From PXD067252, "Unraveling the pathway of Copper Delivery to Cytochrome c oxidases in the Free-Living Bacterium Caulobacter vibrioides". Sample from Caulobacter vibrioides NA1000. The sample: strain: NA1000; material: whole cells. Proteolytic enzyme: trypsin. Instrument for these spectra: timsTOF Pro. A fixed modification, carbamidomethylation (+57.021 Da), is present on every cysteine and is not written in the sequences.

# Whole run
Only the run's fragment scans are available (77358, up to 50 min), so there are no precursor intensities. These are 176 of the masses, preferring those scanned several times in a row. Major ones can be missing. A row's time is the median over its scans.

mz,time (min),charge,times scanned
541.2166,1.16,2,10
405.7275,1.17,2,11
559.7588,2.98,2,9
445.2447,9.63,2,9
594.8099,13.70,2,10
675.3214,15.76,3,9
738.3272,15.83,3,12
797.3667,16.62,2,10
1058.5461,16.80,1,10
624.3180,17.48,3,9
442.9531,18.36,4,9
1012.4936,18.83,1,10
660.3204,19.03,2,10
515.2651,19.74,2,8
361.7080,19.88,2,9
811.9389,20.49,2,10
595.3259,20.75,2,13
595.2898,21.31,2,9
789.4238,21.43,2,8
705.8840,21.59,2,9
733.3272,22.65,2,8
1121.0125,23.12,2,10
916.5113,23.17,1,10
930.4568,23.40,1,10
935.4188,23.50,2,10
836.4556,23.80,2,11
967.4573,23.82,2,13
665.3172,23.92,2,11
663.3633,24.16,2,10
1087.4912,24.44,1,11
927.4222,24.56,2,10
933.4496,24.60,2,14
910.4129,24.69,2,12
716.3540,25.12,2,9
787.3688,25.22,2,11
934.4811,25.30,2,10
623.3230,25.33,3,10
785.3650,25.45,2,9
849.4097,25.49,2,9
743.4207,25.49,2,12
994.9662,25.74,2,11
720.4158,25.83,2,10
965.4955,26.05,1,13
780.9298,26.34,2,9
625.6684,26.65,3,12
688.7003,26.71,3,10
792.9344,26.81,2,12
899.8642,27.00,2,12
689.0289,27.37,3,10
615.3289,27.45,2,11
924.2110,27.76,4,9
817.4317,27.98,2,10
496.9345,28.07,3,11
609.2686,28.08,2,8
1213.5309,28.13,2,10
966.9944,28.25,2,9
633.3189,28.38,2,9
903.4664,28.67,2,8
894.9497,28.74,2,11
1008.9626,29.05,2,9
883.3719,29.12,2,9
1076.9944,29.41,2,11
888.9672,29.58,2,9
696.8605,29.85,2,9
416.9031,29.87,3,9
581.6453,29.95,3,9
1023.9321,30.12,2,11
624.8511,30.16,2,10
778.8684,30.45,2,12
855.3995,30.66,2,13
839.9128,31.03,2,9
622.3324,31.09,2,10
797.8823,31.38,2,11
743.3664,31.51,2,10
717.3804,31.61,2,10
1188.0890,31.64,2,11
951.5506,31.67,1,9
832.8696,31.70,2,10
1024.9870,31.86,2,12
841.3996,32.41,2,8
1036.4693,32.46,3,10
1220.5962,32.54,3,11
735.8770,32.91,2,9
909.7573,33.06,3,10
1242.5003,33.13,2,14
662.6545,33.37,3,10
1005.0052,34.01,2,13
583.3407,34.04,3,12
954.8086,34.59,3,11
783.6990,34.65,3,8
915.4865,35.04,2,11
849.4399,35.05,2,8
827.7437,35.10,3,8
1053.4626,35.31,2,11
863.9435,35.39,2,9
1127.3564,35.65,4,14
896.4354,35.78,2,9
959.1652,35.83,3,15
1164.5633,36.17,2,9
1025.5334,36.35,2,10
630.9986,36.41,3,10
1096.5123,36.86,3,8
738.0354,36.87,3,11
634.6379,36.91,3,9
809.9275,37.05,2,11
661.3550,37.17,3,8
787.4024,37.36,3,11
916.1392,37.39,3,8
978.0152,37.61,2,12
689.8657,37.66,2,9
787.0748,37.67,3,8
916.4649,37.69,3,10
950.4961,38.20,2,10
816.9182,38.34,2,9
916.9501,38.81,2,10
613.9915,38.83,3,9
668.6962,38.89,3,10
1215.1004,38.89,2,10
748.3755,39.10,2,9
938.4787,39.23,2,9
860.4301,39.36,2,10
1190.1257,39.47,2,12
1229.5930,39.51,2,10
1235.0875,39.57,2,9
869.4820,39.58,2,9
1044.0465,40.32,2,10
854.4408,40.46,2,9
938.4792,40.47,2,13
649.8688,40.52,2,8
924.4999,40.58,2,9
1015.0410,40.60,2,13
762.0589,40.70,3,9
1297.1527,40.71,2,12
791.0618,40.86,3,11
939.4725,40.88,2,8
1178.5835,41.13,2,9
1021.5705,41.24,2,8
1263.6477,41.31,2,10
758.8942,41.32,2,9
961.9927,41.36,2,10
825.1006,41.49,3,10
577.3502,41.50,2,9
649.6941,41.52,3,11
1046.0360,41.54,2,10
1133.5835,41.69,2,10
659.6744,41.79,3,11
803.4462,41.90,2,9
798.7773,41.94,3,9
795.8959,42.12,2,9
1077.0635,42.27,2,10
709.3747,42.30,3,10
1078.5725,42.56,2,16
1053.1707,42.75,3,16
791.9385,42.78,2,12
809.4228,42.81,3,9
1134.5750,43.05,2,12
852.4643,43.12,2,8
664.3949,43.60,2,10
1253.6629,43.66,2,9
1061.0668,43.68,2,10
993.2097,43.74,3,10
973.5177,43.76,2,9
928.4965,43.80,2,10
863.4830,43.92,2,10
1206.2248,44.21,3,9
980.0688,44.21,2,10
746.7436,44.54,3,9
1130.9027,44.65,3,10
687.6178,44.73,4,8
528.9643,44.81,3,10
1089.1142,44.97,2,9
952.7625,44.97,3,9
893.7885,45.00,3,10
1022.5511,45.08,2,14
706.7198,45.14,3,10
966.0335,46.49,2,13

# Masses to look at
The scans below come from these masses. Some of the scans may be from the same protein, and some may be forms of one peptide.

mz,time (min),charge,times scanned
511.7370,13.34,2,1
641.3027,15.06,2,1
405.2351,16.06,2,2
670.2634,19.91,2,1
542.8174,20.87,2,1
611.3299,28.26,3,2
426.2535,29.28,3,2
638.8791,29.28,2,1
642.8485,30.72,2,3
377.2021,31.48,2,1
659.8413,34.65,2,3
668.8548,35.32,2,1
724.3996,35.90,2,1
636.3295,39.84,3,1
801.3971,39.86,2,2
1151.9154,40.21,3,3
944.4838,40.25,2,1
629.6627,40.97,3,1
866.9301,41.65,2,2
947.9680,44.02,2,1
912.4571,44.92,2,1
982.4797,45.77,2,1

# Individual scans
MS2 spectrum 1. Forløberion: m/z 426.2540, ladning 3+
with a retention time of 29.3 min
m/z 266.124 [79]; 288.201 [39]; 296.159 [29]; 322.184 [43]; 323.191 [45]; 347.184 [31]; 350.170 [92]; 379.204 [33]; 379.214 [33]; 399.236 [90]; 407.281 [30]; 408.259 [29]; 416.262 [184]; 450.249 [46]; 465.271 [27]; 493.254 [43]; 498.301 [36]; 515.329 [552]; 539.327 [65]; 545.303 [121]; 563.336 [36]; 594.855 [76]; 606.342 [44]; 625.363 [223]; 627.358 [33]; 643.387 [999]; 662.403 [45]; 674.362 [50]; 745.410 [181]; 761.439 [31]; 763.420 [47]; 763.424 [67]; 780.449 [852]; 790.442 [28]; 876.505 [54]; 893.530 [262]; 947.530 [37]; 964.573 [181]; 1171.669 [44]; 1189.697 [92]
Assignments: 643.39 (y5); 780.45 (y6); 515.33 (y4); 893.53 (y7); 416.26 (y3); 745.41 (b7-NH3); 964.57 (y8); 399.24 (y3-NH3); 266.12 (int(HQ)); 594.86 (y10-NH3 2+); 539.33 (y9 2+); 876.51 (y7-NH3); 763.42 (y6-NH3); 493.25 (int(HQVQ)); 322.18 (int(ALH)); 288.20 (y2); 947.53 (y8-NH3); 498.30 (y4-NH3); 296.16 (b3-NH3)
Top hit: AQLALHQVQLR [99%]

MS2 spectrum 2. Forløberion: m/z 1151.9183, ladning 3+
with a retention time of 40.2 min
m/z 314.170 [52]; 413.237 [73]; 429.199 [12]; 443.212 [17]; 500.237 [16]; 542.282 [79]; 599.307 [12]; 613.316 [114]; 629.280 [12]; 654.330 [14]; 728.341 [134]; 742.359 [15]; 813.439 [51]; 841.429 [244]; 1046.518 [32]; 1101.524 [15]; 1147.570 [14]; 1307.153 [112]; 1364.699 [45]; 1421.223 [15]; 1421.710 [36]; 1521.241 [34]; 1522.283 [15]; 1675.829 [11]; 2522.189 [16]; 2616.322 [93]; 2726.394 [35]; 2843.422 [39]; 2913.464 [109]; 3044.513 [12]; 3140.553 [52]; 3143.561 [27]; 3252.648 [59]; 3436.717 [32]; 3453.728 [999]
Assignments: 3453.73 (parent); 841.43 (b8); 728.34 (b7); 613.32 (b6); 1307.15 (y24 2+); 542.28 (b5); 413.24 (b4); 314.17 (b3); 3140.55 (y29); 2726.39 (y25); 1521.24 (y28 2+); 1421.22 (y26 2+); 429.20 (int(EADI)); 1675.83 (y15)
Top hit: AEIVEADIPNVTIGQEVEIQPEGDPDKTYVGK [60%]

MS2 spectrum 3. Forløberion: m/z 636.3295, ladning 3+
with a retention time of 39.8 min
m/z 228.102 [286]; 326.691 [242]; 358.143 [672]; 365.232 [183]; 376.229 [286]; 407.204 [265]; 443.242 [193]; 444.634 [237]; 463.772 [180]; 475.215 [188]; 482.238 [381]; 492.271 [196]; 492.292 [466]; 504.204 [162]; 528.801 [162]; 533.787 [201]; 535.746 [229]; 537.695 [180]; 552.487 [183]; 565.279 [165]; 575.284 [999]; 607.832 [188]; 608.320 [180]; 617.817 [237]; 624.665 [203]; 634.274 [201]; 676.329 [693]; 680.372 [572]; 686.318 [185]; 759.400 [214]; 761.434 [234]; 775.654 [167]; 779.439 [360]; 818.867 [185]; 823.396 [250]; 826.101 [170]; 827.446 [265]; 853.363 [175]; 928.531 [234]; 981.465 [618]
Assignments: 575.28 (y5); 676.33 (y6); 358.14 (int(PEM)); 981.47 (y9); 680.37 (b7); 492.29 (b5); 482.24 (y9-H2O 2+); 779.44 (b8); 823.40 (y7); 761.43 (b8-H2O); 533.79 (b11-H2O 2+); 492.27 (b10 2+); 475.22 (int(FTPE))
Top hit: VGVHVSTVFGTFTPEMAK [90%]

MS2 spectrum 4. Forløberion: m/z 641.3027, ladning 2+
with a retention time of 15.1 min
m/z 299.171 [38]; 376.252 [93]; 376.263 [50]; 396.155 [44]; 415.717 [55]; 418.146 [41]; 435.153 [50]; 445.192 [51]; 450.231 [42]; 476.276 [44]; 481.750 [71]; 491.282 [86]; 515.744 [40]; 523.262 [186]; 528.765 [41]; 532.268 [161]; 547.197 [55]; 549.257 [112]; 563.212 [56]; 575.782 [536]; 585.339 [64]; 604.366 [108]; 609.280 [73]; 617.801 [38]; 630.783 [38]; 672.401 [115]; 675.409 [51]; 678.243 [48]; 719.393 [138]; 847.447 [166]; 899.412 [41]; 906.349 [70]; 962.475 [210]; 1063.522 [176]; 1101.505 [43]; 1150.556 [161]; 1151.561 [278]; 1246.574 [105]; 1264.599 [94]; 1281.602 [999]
Assignments: 1281.60 (parent); 575.78 (y10 2+); 962.48 (y8); 523.26 (y9-H2O 2+); 1063.52 (y9); 847.45 (y7); 532.27 (y9 2+); 1150.56 (y10); 719.39 (y6); 604.37 (y5); 376.25 (y3); 491.28 (y4); 906.35 (b8); 563.21 (b5); 415.72 (y7-NH3 2+); 445.19 (int(DLDT)); 435.15 (b4); 678.24 (b6)
Top hit: MSTDQDLDTKK [99%]

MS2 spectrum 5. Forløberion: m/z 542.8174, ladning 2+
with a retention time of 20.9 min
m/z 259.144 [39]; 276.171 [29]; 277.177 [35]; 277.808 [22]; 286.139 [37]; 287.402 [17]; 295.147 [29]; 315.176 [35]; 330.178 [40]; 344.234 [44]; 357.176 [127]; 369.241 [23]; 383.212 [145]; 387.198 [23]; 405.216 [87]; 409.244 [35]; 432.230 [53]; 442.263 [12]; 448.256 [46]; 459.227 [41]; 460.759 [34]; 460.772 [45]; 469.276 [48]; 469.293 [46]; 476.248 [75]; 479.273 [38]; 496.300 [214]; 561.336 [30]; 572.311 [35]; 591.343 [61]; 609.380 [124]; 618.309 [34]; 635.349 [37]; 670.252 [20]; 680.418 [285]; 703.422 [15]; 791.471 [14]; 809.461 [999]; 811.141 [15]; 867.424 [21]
Assignments: 809.46 (y7); 680.42 (y6); 496.30 (y4); 383.21 (y3); 609.38 (y5); 405.22 (b3); 476.25 (b4); 469.28 (y8 2+); 448.26 (a4); 460.77 (y8-NH3 2+); 459.23 (b4-NH3); 259.14 (b2-NH3); 479.27 (y4-NH3); 572.31 (b5-NH3); 276.17 (b2); 295.15 (y2-NH3); 387.20 (b3-H2O); 442.26 (int(KEAI))
Top hit: FKEAILAHR [99%]

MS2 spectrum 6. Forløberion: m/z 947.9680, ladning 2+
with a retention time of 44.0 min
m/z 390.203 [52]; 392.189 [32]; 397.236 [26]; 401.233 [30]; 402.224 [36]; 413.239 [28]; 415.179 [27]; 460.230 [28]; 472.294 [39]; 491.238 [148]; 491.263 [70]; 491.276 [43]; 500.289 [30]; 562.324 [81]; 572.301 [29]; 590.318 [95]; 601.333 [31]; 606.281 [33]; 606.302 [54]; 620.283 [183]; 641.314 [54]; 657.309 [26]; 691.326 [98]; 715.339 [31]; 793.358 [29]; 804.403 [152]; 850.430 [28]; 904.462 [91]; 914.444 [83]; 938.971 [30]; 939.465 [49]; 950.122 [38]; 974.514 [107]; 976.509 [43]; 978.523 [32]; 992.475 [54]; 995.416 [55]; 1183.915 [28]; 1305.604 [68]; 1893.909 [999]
Assignments: 620.28 (y5); 804.40 (y7); 491.24 (y4); 974.51 (y9); 691.33 (y6); 590.32 (b5); 562.32 (a5); 1305.60 (y12); 992.48 (b9); 939.47 (parent-NH3 2+); 938.97 (parent-H2O 2+); 572.30 (b5-H2O); 413.24 (int(EAVL))
Top hit: FESLLSDEAVLAEMGQR [90%]

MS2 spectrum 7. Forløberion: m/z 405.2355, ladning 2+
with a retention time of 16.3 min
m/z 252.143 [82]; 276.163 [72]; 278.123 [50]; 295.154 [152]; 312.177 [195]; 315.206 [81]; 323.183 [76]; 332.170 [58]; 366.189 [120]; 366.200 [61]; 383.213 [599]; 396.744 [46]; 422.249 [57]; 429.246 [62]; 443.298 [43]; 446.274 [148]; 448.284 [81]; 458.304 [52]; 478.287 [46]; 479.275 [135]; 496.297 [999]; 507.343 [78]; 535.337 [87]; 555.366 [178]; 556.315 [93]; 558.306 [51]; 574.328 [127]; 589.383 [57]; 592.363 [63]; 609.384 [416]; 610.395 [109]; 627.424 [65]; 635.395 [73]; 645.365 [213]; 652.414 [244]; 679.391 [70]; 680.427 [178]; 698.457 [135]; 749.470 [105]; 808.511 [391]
Against scan 5, this peptide measures about 275.16 Da lighter. Shared peaks include that scan's y3, y4, y5 and y6.
Assignments: 496.30 (y4); 383.21 (y3); 609.38 (y5); 312.18 (y2); 680.43 (y6); 295.15 (y2-NH3); 479.28 (y4-NH3); 366.19 (y3-NH3); 478.29 (y4-H2O)
Top hit: EAILAHR [99%]

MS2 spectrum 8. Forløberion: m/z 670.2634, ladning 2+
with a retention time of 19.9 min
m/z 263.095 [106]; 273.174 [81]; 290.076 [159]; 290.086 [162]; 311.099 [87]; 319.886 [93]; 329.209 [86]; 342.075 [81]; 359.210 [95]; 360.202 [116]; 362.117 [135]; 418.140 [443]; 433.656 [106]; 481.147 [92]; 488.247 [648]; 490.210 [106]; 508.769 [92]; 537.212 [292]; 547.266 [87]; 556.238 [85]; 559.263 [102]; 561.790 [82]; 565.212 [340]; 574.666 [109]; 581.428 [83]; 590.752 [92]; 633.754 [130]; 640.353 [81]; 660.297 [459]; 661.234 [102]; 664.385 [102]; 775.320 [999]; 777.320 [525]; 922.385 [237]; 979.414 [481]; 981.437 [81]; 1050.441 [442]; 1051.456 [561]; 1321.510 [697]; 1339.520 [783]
Assignments: 775.32 (y7); 1339.52 (parent); 488.25 (y4); 979.41 (y9); 660.30 (y6); 418.14 (b4); 1050.44 (y10); 565.21 (b5); 537.21 (a5); 922.39 (y8); 290.08 (b2); 490.21 (y9 2+); 359.21 (y3)
Top hit: CEAGFN(deam)GDESPR [99%]

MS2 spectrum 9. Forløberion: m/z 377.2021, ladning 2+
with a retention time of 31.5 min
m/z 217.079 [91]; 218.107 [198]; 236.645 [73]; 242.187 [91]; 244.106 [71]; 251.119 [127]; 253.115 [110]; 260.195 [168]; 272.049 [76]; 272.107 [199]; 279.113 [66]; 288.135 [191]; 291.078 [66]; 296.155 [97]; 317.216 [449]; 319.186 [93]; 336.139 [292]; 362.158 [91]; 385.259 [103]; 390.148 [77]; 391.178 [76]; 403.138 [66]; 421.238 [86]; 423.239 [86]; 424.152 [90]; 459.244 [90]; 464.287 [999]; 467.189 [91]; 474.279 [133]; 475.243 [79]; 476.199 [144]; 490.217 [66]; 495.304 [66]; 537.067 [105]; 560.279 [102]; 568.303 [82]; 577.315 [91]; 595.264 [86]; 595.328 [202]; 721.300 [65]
Assignments: 464.29 (y4); 317.22 (y3); 336.14 (int(MFG)); 595.33 (y5); 272.11 (b3-H2O); 260.20 (y2); 476.20 (b5-H2O); 242.19 (y2-H2O)
Top hit: GTMFGLK [99%]

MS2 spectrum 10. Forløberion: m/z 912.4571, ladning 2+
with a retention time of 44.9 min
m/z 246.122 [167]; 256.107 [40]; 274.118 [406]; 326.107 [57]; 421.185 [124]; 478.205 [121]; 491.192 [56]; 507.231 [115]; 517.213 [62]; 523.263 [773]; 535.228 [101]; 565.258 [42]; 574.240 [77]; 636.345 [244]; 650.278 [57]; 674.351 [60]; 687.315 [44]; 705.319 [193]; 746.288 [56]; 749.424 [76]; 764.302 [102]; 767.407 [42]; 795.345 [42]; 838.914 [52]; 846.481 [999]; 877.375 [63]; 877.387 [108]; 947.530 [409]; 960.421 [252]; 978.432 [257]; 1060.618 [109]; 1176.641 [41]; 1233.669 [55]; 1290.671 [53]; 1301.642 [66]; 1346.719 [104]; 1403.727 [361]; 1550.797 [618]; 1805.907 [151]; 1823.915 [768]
Assignments: 846.48 (y7); 523.26 (y4); 1823.92 (parent); 1550.80 (y15); 947.53 (y8); 274.12 (b2); 1403.73 (y14); 978.43 (b10); 960.42 (b10-H2O); 636.35 (y5); 246.12 (a2); 421.19 (b3); 478.21 (b4); 507.23 (a5); 1060.62 (y9); 877.39 (b9); 1346.72 (y13); 764.30 (b8); 535.23 (b5); 574.24 (b6-H2O); 749.42 (y6); 1301.64 (b13); 517.21 (b5-H2O); 746.29 (b8-H2O); 256.11 (b2-H2O)
Top hit: SWFGGGGDLTPLLGYQR [99%]

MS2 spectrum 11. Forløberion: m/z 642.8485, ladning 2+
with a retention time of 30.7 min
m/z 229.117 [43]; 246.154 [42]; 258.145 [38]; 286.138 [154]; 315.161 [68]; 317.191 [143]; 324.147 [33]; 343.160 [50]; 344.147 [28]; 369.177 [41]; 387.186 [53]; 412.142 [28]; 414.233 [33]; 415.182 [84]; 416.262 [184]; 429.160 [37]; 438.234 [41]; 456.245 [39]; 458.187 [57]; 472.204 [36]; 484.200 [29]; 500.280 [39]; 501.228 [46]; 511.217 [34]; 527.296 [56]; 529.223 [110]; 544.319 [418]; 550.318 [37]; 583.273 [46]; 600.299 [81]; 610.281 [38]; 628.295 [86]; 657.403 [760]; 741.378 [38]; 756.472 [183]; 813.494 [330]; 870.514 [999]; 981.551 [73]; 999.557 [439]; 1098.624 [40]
Assignments: 870.51 (y9); 657.40 (y6); 999.56 (y10); 544.32 (y5); 813.49 (y8); 416.26 (y4); 756.47 (y7); 286.14 (b3); 317.19 (y3); 529.22 (b6); 628.30 (b7); 415.18 (b4); 600.30 (a7); 981.55 (y10-H2O); 527.30 (y5-NH3); 387.19 (a4); 343.16 (int(VEGG)); 501.23 (a6); 229.12 (int(VE)); 246.15 (y2); 1098.62 (y11); 500.28 (y10 2+); 610.28 (b7-H2O); 258.15 (a3); 741.38 (b8); 472.20 (b5); 511.22 (b6-H2O); 344.15 (int(DVE))
Top hit: ADVEGGVIQVAAR [99%]

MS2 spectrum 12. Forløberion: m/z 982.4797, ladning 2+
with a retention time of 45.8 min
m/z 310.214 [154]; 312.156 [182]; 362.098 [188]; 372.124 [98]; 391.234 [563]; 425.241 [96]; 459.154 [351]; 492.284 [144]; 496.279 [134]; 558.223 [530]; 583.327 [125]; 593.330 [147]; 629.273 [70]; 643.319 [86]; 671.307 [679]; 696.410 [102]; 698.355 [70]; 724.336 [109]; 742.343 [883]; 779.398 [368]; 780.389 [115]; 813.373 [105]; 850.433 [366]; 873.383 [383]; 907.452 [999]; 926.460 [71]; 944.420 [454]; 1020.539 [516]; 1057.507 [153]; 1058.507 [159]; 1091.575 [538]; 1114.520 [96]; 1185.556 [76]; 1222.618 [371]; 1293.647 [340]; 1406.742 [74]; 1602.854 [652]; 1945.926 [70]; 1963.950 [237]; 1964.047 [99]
Assignments: 907.45 (y9); 742.34 (b7); 671.31 (b6); 1602.85 (y16); 391.23 (y3); 1091.58 (y11); 558.22 (b5); 1020.54 (y10); 944.42 (b9); 873.38 (b8); 1222.62 (y12); 779.40 (y7); 850.43 (y8); 459.15 (b4); 1293.65 (y13); 1963.95 (parent); 362.10 (b3); 312.16 (int(DPV)); 1058.51 (b10 iso1); 310.21 (int(PVL)); 1057.51 (b10); 593.33 (y5); 492.28 (y4); 583.33 (int(PVLAMA)); 724.34 (b7-H2O); 425.24 (int(DPVL)); 1114.52 (b11); 1185.56 (b12); 1406.74 (y14)
Top hit: DMDPVLAMALGAGETTPFK [99%]

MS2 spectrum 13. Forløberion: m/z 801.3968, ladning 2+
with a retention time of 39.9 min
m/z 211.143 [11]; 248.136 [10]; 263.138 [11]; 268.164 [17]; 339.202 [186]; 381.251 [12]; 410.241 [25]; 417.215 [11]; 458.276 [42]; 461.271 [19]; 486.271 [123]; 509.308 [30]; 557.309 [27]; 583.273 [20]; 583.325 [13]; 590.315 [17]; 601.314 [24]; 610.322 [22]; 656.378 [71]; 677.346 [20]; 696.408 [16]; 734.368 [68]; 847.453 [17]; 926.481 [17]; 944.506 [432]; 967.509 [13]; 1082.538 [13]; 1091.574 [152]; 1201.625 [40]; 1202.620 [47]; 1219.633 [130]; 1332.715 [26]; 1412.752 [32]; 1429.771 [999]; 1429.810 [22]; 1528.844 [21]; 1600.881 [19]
Assignments: 583.27 (y5); 967.51 (y9); 1082.54 (y10); 263.14 (b2)
Top hit: VYAWDGTLIGEYSK [90%]
Further peaks fit a co-eluting peptide: AVPIQFPIGSESNLK, charge 2, m/z 800.44; its peaks: 268.16 (b3); 381.25 (b4); 461.27 (y4); 509.31 (b5); 590.32 (y5); 656.38 (b6); 677.35 (y6); 734.37 (y7); 847.45 (y8); 944.51 (y9); 1091.57 (y10); 1219.63 (y11); 1332.72 (y12); 1429.77 (y13); 1528.84 (y14)

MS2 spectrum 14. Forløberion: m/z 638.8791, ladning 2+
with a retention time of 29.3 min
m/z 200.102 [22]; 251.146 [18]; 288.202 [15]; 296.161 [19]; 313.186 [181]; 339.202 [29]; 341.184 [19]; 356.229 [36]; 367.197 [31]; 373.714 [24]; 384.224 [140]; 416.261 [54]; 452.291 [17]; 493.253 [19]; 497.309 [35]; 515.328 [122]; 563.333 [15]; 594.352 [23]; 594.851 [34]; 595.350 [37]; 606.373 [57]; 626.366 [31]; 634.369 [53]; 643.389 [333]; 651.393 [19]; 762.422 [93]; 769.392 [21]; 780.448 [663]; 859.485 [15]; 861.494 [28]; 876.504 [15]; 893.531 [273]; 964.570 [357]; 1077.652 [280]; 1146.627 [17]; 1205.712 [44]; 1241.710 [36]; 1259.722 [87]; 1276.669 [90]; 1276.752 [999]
The same neutral mass as scan 1, in a different charge state and at about the same time. Recurring here: that scan's y2, y3, y4, y5, y6, y7 and y8.
Assignments: 1276.75 (parent); 780.45 (y6); 964.57 (y8); 643.39 (y5); 1077.65 (y9); 893.53 (y7); 313.19 (b3); 384.22 (b4); 515.33 (y4); 762.42 (b7); 606.37 (a6); 416.26 (y3); 634.37 (b6); 1205.71 (y10); 595.35 (y10-NH3 2+ iso1); 356.23 (a4); 497.31 (b5); 594.85 (y10-NH3 2+); 367.20 (b4-NH3); 626.37 (y5-NH3); 861.49 (b8); 200.10 (b2); 296.16 (b3-NH3); 493.25 (int(HQVQ)); 876.50 (y7-NH3); 288.20 (y2)
Top hit: AQLALHQVQLR [99%]

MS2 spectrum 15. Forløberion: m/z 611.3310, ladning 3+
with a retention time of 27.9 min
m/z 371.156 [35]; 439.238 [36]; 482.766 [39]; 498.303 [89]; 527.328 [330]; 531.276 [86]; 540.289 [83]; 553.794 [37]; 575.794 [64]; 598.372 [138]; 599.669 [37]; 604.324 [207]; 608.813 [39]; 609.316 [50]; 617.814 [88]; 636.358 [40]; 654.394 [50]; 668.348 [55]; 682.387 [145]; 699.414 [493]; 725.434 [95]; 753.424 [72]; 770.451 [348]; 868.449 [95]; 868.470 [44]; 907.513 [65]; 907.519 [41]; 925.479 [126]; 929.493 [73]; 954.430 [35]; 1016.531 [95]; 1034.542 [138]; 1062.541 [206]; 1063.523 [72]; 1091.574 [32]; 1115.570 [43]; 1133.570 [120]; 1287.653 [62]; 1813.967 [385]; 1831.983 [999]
Assignments: nothing assigned
Top hit: no reliable match

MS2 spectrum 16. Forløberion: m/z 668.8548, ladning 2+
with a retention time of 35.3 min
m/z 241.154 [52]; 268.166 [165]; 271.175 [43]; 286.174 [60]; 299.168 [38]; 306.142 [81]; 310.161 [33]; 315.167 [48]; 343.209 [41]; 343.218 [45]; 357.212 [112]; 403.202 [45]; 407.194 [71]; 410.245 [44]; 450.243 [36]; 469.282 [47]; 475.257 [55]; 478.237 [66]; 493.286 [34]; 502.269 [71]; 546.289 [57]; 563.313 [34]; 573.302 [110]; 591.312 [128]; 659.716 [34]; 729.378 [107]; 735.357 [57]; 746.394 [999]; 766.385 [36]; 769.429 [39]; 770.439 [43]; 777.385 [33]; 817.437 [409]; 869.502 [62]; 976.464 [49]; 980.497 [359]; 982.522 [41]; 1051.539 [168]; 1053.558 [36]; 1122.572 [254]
Assignments: 746.39 (y7); 817.44 (y8); 980.50 (y9); 1122.57 (y11); 1051.54 (y10); 268.17 (b3-H2O); 591.31 (b6); 357.21 (b4); 573.30 (b6-H2O); 729.38 (y7-NH3); 306.14 (int(AAY)); 407.19 (int(TAAY)); 502.27 (y5); 286.17 (b3); 403.20 (y4)
Top hit: LTAAYAPFVNGGR [99%]

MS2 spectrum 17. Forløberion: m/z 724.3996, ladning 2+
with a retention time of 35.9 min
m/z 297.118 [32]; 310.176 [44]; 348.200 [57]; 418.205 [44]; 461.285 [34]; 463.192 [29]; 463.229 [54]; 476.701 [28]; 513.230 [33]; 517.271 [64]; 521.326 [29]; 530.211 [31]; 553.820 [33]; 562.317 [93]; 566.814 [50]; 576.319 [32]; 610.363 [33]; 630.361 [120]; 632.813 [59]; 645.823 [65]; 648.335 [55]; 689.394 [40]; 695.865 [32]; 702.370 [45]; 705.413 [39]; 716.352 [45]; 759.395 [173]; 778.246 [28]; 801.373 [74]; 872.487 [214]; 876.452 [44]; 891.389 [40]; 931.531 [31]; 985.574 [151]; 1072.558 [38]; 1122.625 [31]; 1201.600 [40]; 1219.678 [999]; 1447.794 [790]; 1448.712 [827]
Assignments: 1219.68 (y10); 1447.79 (parent); 872.49 (y7); 759.40 (y6); 985.57 (y8); 630.36 (y5); 517.27 (y4); 348.20 (int(PHL)); 463.23 (b4); 418.21 (y3); 689.39 (b6); 461.29 (int(PHLI)); 576.32 (b5); 931.53 (b8); 1122.63 (y9)
Top hit: VEPHLIELVQDR [99%]

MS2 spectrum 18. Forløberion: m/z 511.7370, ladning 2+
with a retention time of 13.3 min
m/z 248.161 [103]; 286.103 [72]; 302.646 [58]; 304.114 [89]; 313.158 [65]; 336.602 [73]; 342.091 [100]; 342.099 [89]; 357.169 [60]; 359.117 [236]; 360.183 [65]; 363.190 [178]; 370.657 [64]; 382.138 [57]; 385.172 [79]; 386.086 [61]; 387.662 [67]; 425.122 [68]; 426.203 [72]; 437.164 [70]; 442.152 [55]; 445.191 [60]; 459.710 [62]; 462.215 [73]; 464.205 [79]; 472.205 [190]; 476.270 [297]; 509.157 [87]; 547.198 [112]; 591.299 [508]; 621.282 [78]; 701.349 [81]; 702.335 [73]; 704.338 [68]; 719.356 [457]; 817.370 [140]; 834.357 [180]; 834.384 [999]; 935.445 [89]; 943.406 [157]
Assignments: 834.38 (y7); 591.30 (y5); 719.36 (y6); 476.27 (y4); 472.21 (int(DQDL)); 363.19 (y3); 817.37 (y7-NH3); 547.20 (b5); 248.16 (y2); 304.11 (b3); 935.45 (y8); 701.35 (y6-H2O); 702.34 (y6-NH3); 286.10 (b3-H2O); 360.18 (y6 2+); 459.71 (y8-NH3 2+); 445.19 (int(DLDT))
Top hit: STDQDLDTK [99%]

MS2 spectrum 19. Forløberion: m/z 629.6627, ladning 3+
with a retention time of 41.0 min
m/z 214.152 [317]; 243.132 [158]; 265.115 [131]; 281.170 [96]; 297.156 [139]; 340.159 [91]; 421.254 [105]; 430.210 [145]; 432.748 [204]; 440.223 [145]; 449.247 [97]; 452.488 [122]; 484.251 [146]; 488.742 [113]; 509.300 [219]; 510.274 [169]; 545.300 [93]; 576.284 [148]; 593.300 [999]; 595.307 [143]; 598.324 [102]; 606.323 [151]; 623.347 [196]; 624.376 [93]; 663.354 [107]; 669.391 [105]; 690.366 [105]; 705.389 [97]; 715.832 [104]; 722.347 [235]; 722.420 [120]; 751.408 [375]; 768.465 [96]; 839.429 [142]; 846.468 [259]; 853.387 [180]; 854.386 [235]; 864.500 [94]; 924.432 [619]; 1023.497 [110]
Assignments: 593.30 (y5); 924.43 (y8); 751.41 (b8); 214.15 (a2); 846.47 (b9-H2O); 722.35 (y6); 509.30 (b5); 623.35 (b6); 853.39 (y7); 606.32 (b6-NH3); 576.28 (y5-NH3); 595.31 (y11-H2O 2+); 297.16 (y5 2+); 1023.50 (y9); 663.35 (b7-NH3); 864.50 (b9)
Top hit: QIPAVNGALVAMEPYTGR [90%]

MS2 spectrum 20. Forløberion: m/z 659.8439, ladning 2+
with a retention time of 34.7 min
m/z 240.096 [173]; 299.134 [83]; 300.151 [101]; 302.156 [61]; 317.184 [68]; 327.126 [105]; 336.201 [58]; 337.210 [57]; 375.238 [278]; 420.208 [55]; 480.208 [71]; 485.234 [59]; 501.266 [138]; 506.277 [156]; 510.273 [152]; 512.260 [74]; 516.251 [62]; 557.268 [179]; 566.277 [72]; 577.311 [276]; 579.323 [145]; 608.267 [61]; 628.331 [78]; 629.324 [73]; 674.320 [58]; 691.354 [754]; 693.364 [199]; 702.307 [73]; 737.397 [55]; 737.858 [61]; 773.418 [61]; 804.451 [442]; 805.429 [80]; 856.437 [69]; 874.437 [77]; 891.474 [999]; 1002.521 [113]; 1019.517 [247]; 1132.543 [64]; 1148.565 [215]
Assignments: 891.47 (y8); 691.35 (y6); 804.45 (y7); 375.24 (y3); 577.31 (y5); 1019.52 (y9); 1148.57 (y10); 506.28 (y4); 510.27 (y9 2+); 501.27 (y9-H2O 2+); 1002.52 (y9-NH3); 300.15 (b3); 628.33 (b6); 874.44 (y8-NH3); 566.28 (y10-NH3 2+); 674.32 (y6-NH3)
Top hit: GLEQSINAMTVR [99%]

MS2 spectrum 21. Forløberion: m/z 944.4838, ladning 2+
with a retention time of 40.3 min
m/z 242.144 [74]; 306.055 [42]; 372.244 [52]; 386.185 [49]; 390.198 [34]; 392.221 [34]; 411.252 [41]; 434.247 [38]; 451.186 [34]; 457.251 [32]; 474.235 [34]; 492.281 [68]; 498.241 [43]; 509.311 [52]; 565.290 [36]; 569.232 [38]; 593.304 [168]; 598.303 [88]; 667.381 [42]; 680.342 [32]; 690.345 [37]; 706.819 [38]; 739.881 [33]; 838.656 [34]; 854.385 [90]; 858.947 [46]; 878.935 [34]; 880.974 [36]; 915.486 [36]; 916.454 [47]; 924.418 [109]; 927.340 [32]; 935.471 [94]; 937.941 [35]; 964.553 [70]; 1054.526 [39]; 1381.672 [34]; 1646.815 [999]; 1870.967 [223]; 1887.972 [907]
Assignments: nothing assigned
Top hit: unassigned

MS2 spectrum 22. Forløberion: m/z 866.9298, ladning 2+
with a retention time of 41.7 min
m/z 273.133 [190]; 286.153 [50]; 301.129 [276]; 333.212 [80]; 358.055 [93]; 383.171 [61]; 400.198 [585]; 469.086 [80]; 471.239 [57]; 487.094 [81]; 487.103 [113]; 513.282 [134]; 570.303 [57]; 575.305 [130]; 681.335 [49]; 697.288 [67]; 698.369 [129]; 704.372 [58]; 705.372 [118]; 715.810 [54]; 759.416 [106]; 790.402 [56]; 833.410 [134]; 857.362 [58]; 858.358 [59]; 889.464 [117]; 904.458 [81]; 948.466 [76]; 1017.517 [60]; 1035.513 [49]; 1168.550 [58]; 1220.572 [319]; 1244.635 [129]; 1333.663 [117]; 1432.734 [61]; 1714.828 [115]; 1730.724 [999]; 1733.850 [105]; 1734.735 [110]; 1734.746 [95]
Assignments: 400.20 (b3); 1220.57 (y11); 301.13 (b2); 273.13 (a2); 833.41 (y7); 513.28 (b4); 698.37 (b6); 1333.66 (y12); 904.46 (y8); 333.21 (y3); 1432.73 (y13); 383.17 (b3-NH3); 704.37 (y6); 570.30 (b5); 286.15 (int(WV)); 681.34 (b6-NH3); 1035.51 (y9)
Top hit: NWVLGQMAEQGWVSK [99%]

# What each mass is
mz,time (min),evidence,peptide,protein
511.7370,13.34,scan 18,STDQDLDTK,hemF
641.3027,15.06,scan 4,MSTDQDLDTKK,hemF
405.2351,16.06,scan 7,EAILAHR,pbpY
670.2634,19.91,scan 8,CEAGFN(deam)GDESPR,pbpY
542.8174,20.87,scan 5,FKEAILAHR,pbpY
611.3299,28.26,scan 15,unknown,-
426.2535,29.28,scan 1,AQLALHQVQLR,Multidrug resistance efflux pump (A0A0H3CA08)
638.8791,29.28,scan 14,AQLALHQVQLR,Multidrug resistance efflux pump (A0A0H3CA08)
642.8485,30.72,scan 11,ADVEGGVIQVAAR,Multidrug resistance efflux pump (A0A0H3CA08)
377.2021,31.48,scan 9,GTMFGLK,hemF
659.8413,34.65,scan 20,GLEQSINAMTVR,pbpY
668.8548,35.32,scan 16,LTAAYAPFVNGGR,pbpY
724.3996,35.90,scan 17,VEPHLIELVQDR,pbpY
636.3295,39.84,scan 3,VGVHVSTVFGTFTPEMAK,hemF
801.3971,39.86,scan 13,VYAWDGTLIGEYSK,pbpY
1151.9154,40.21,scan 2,AEIVEADIPNVTIGQEVEIQPEGDPDKTYVGK (uncertain),"Multidrug resistance efflux pump (A0A0H3CA08), if the peptide is right"
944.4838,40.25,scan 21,unknown,-
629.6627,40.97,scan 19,QIPAVNGALVAMEPYTGR,pbpY
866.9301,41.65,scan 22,NWVLGQMAEQGWVSK,pbpY
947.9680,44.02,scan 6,FESLLSDEAVLAEMGQR,HTH cro/C1-type domain-containing protein (A0A0H3CAW1)
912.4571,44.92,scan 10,SWFGGGGDLTPLLGYQR,hemF
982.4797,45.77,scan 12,DMDPVLAMALGAGETTPFK,pbpY

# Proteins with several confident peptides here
- Scans 1, 11 and 14: 2 peptides of Multidrug resistance efflux pump (CCNA_02174, A0A0H3CA08). These scans cover residues 58-70 and 116-126 of its 334 residues. Scan 2 may belong here too.
- Scans 3, 4, 9, 10 and 18: 5 peptides of Oxygen-dependent coproporphyrinogen-III oxidase (hemF, B8GZX1). These scans cover residues 1-11, 74-91, 133-149 and 265-271 of its 290 residues.
- Scans 5, 7, 8, 12, 13, 16, 17, 19, 20 and 22: 10 peptides of Penicillin-binding protein 1A (pbpY, A0A0H3C958). These scans cover residues 56-69, 150-158, 232-246, 413-430, 511-522, 544-575, 577-588 and 604-615 of its 789 residues.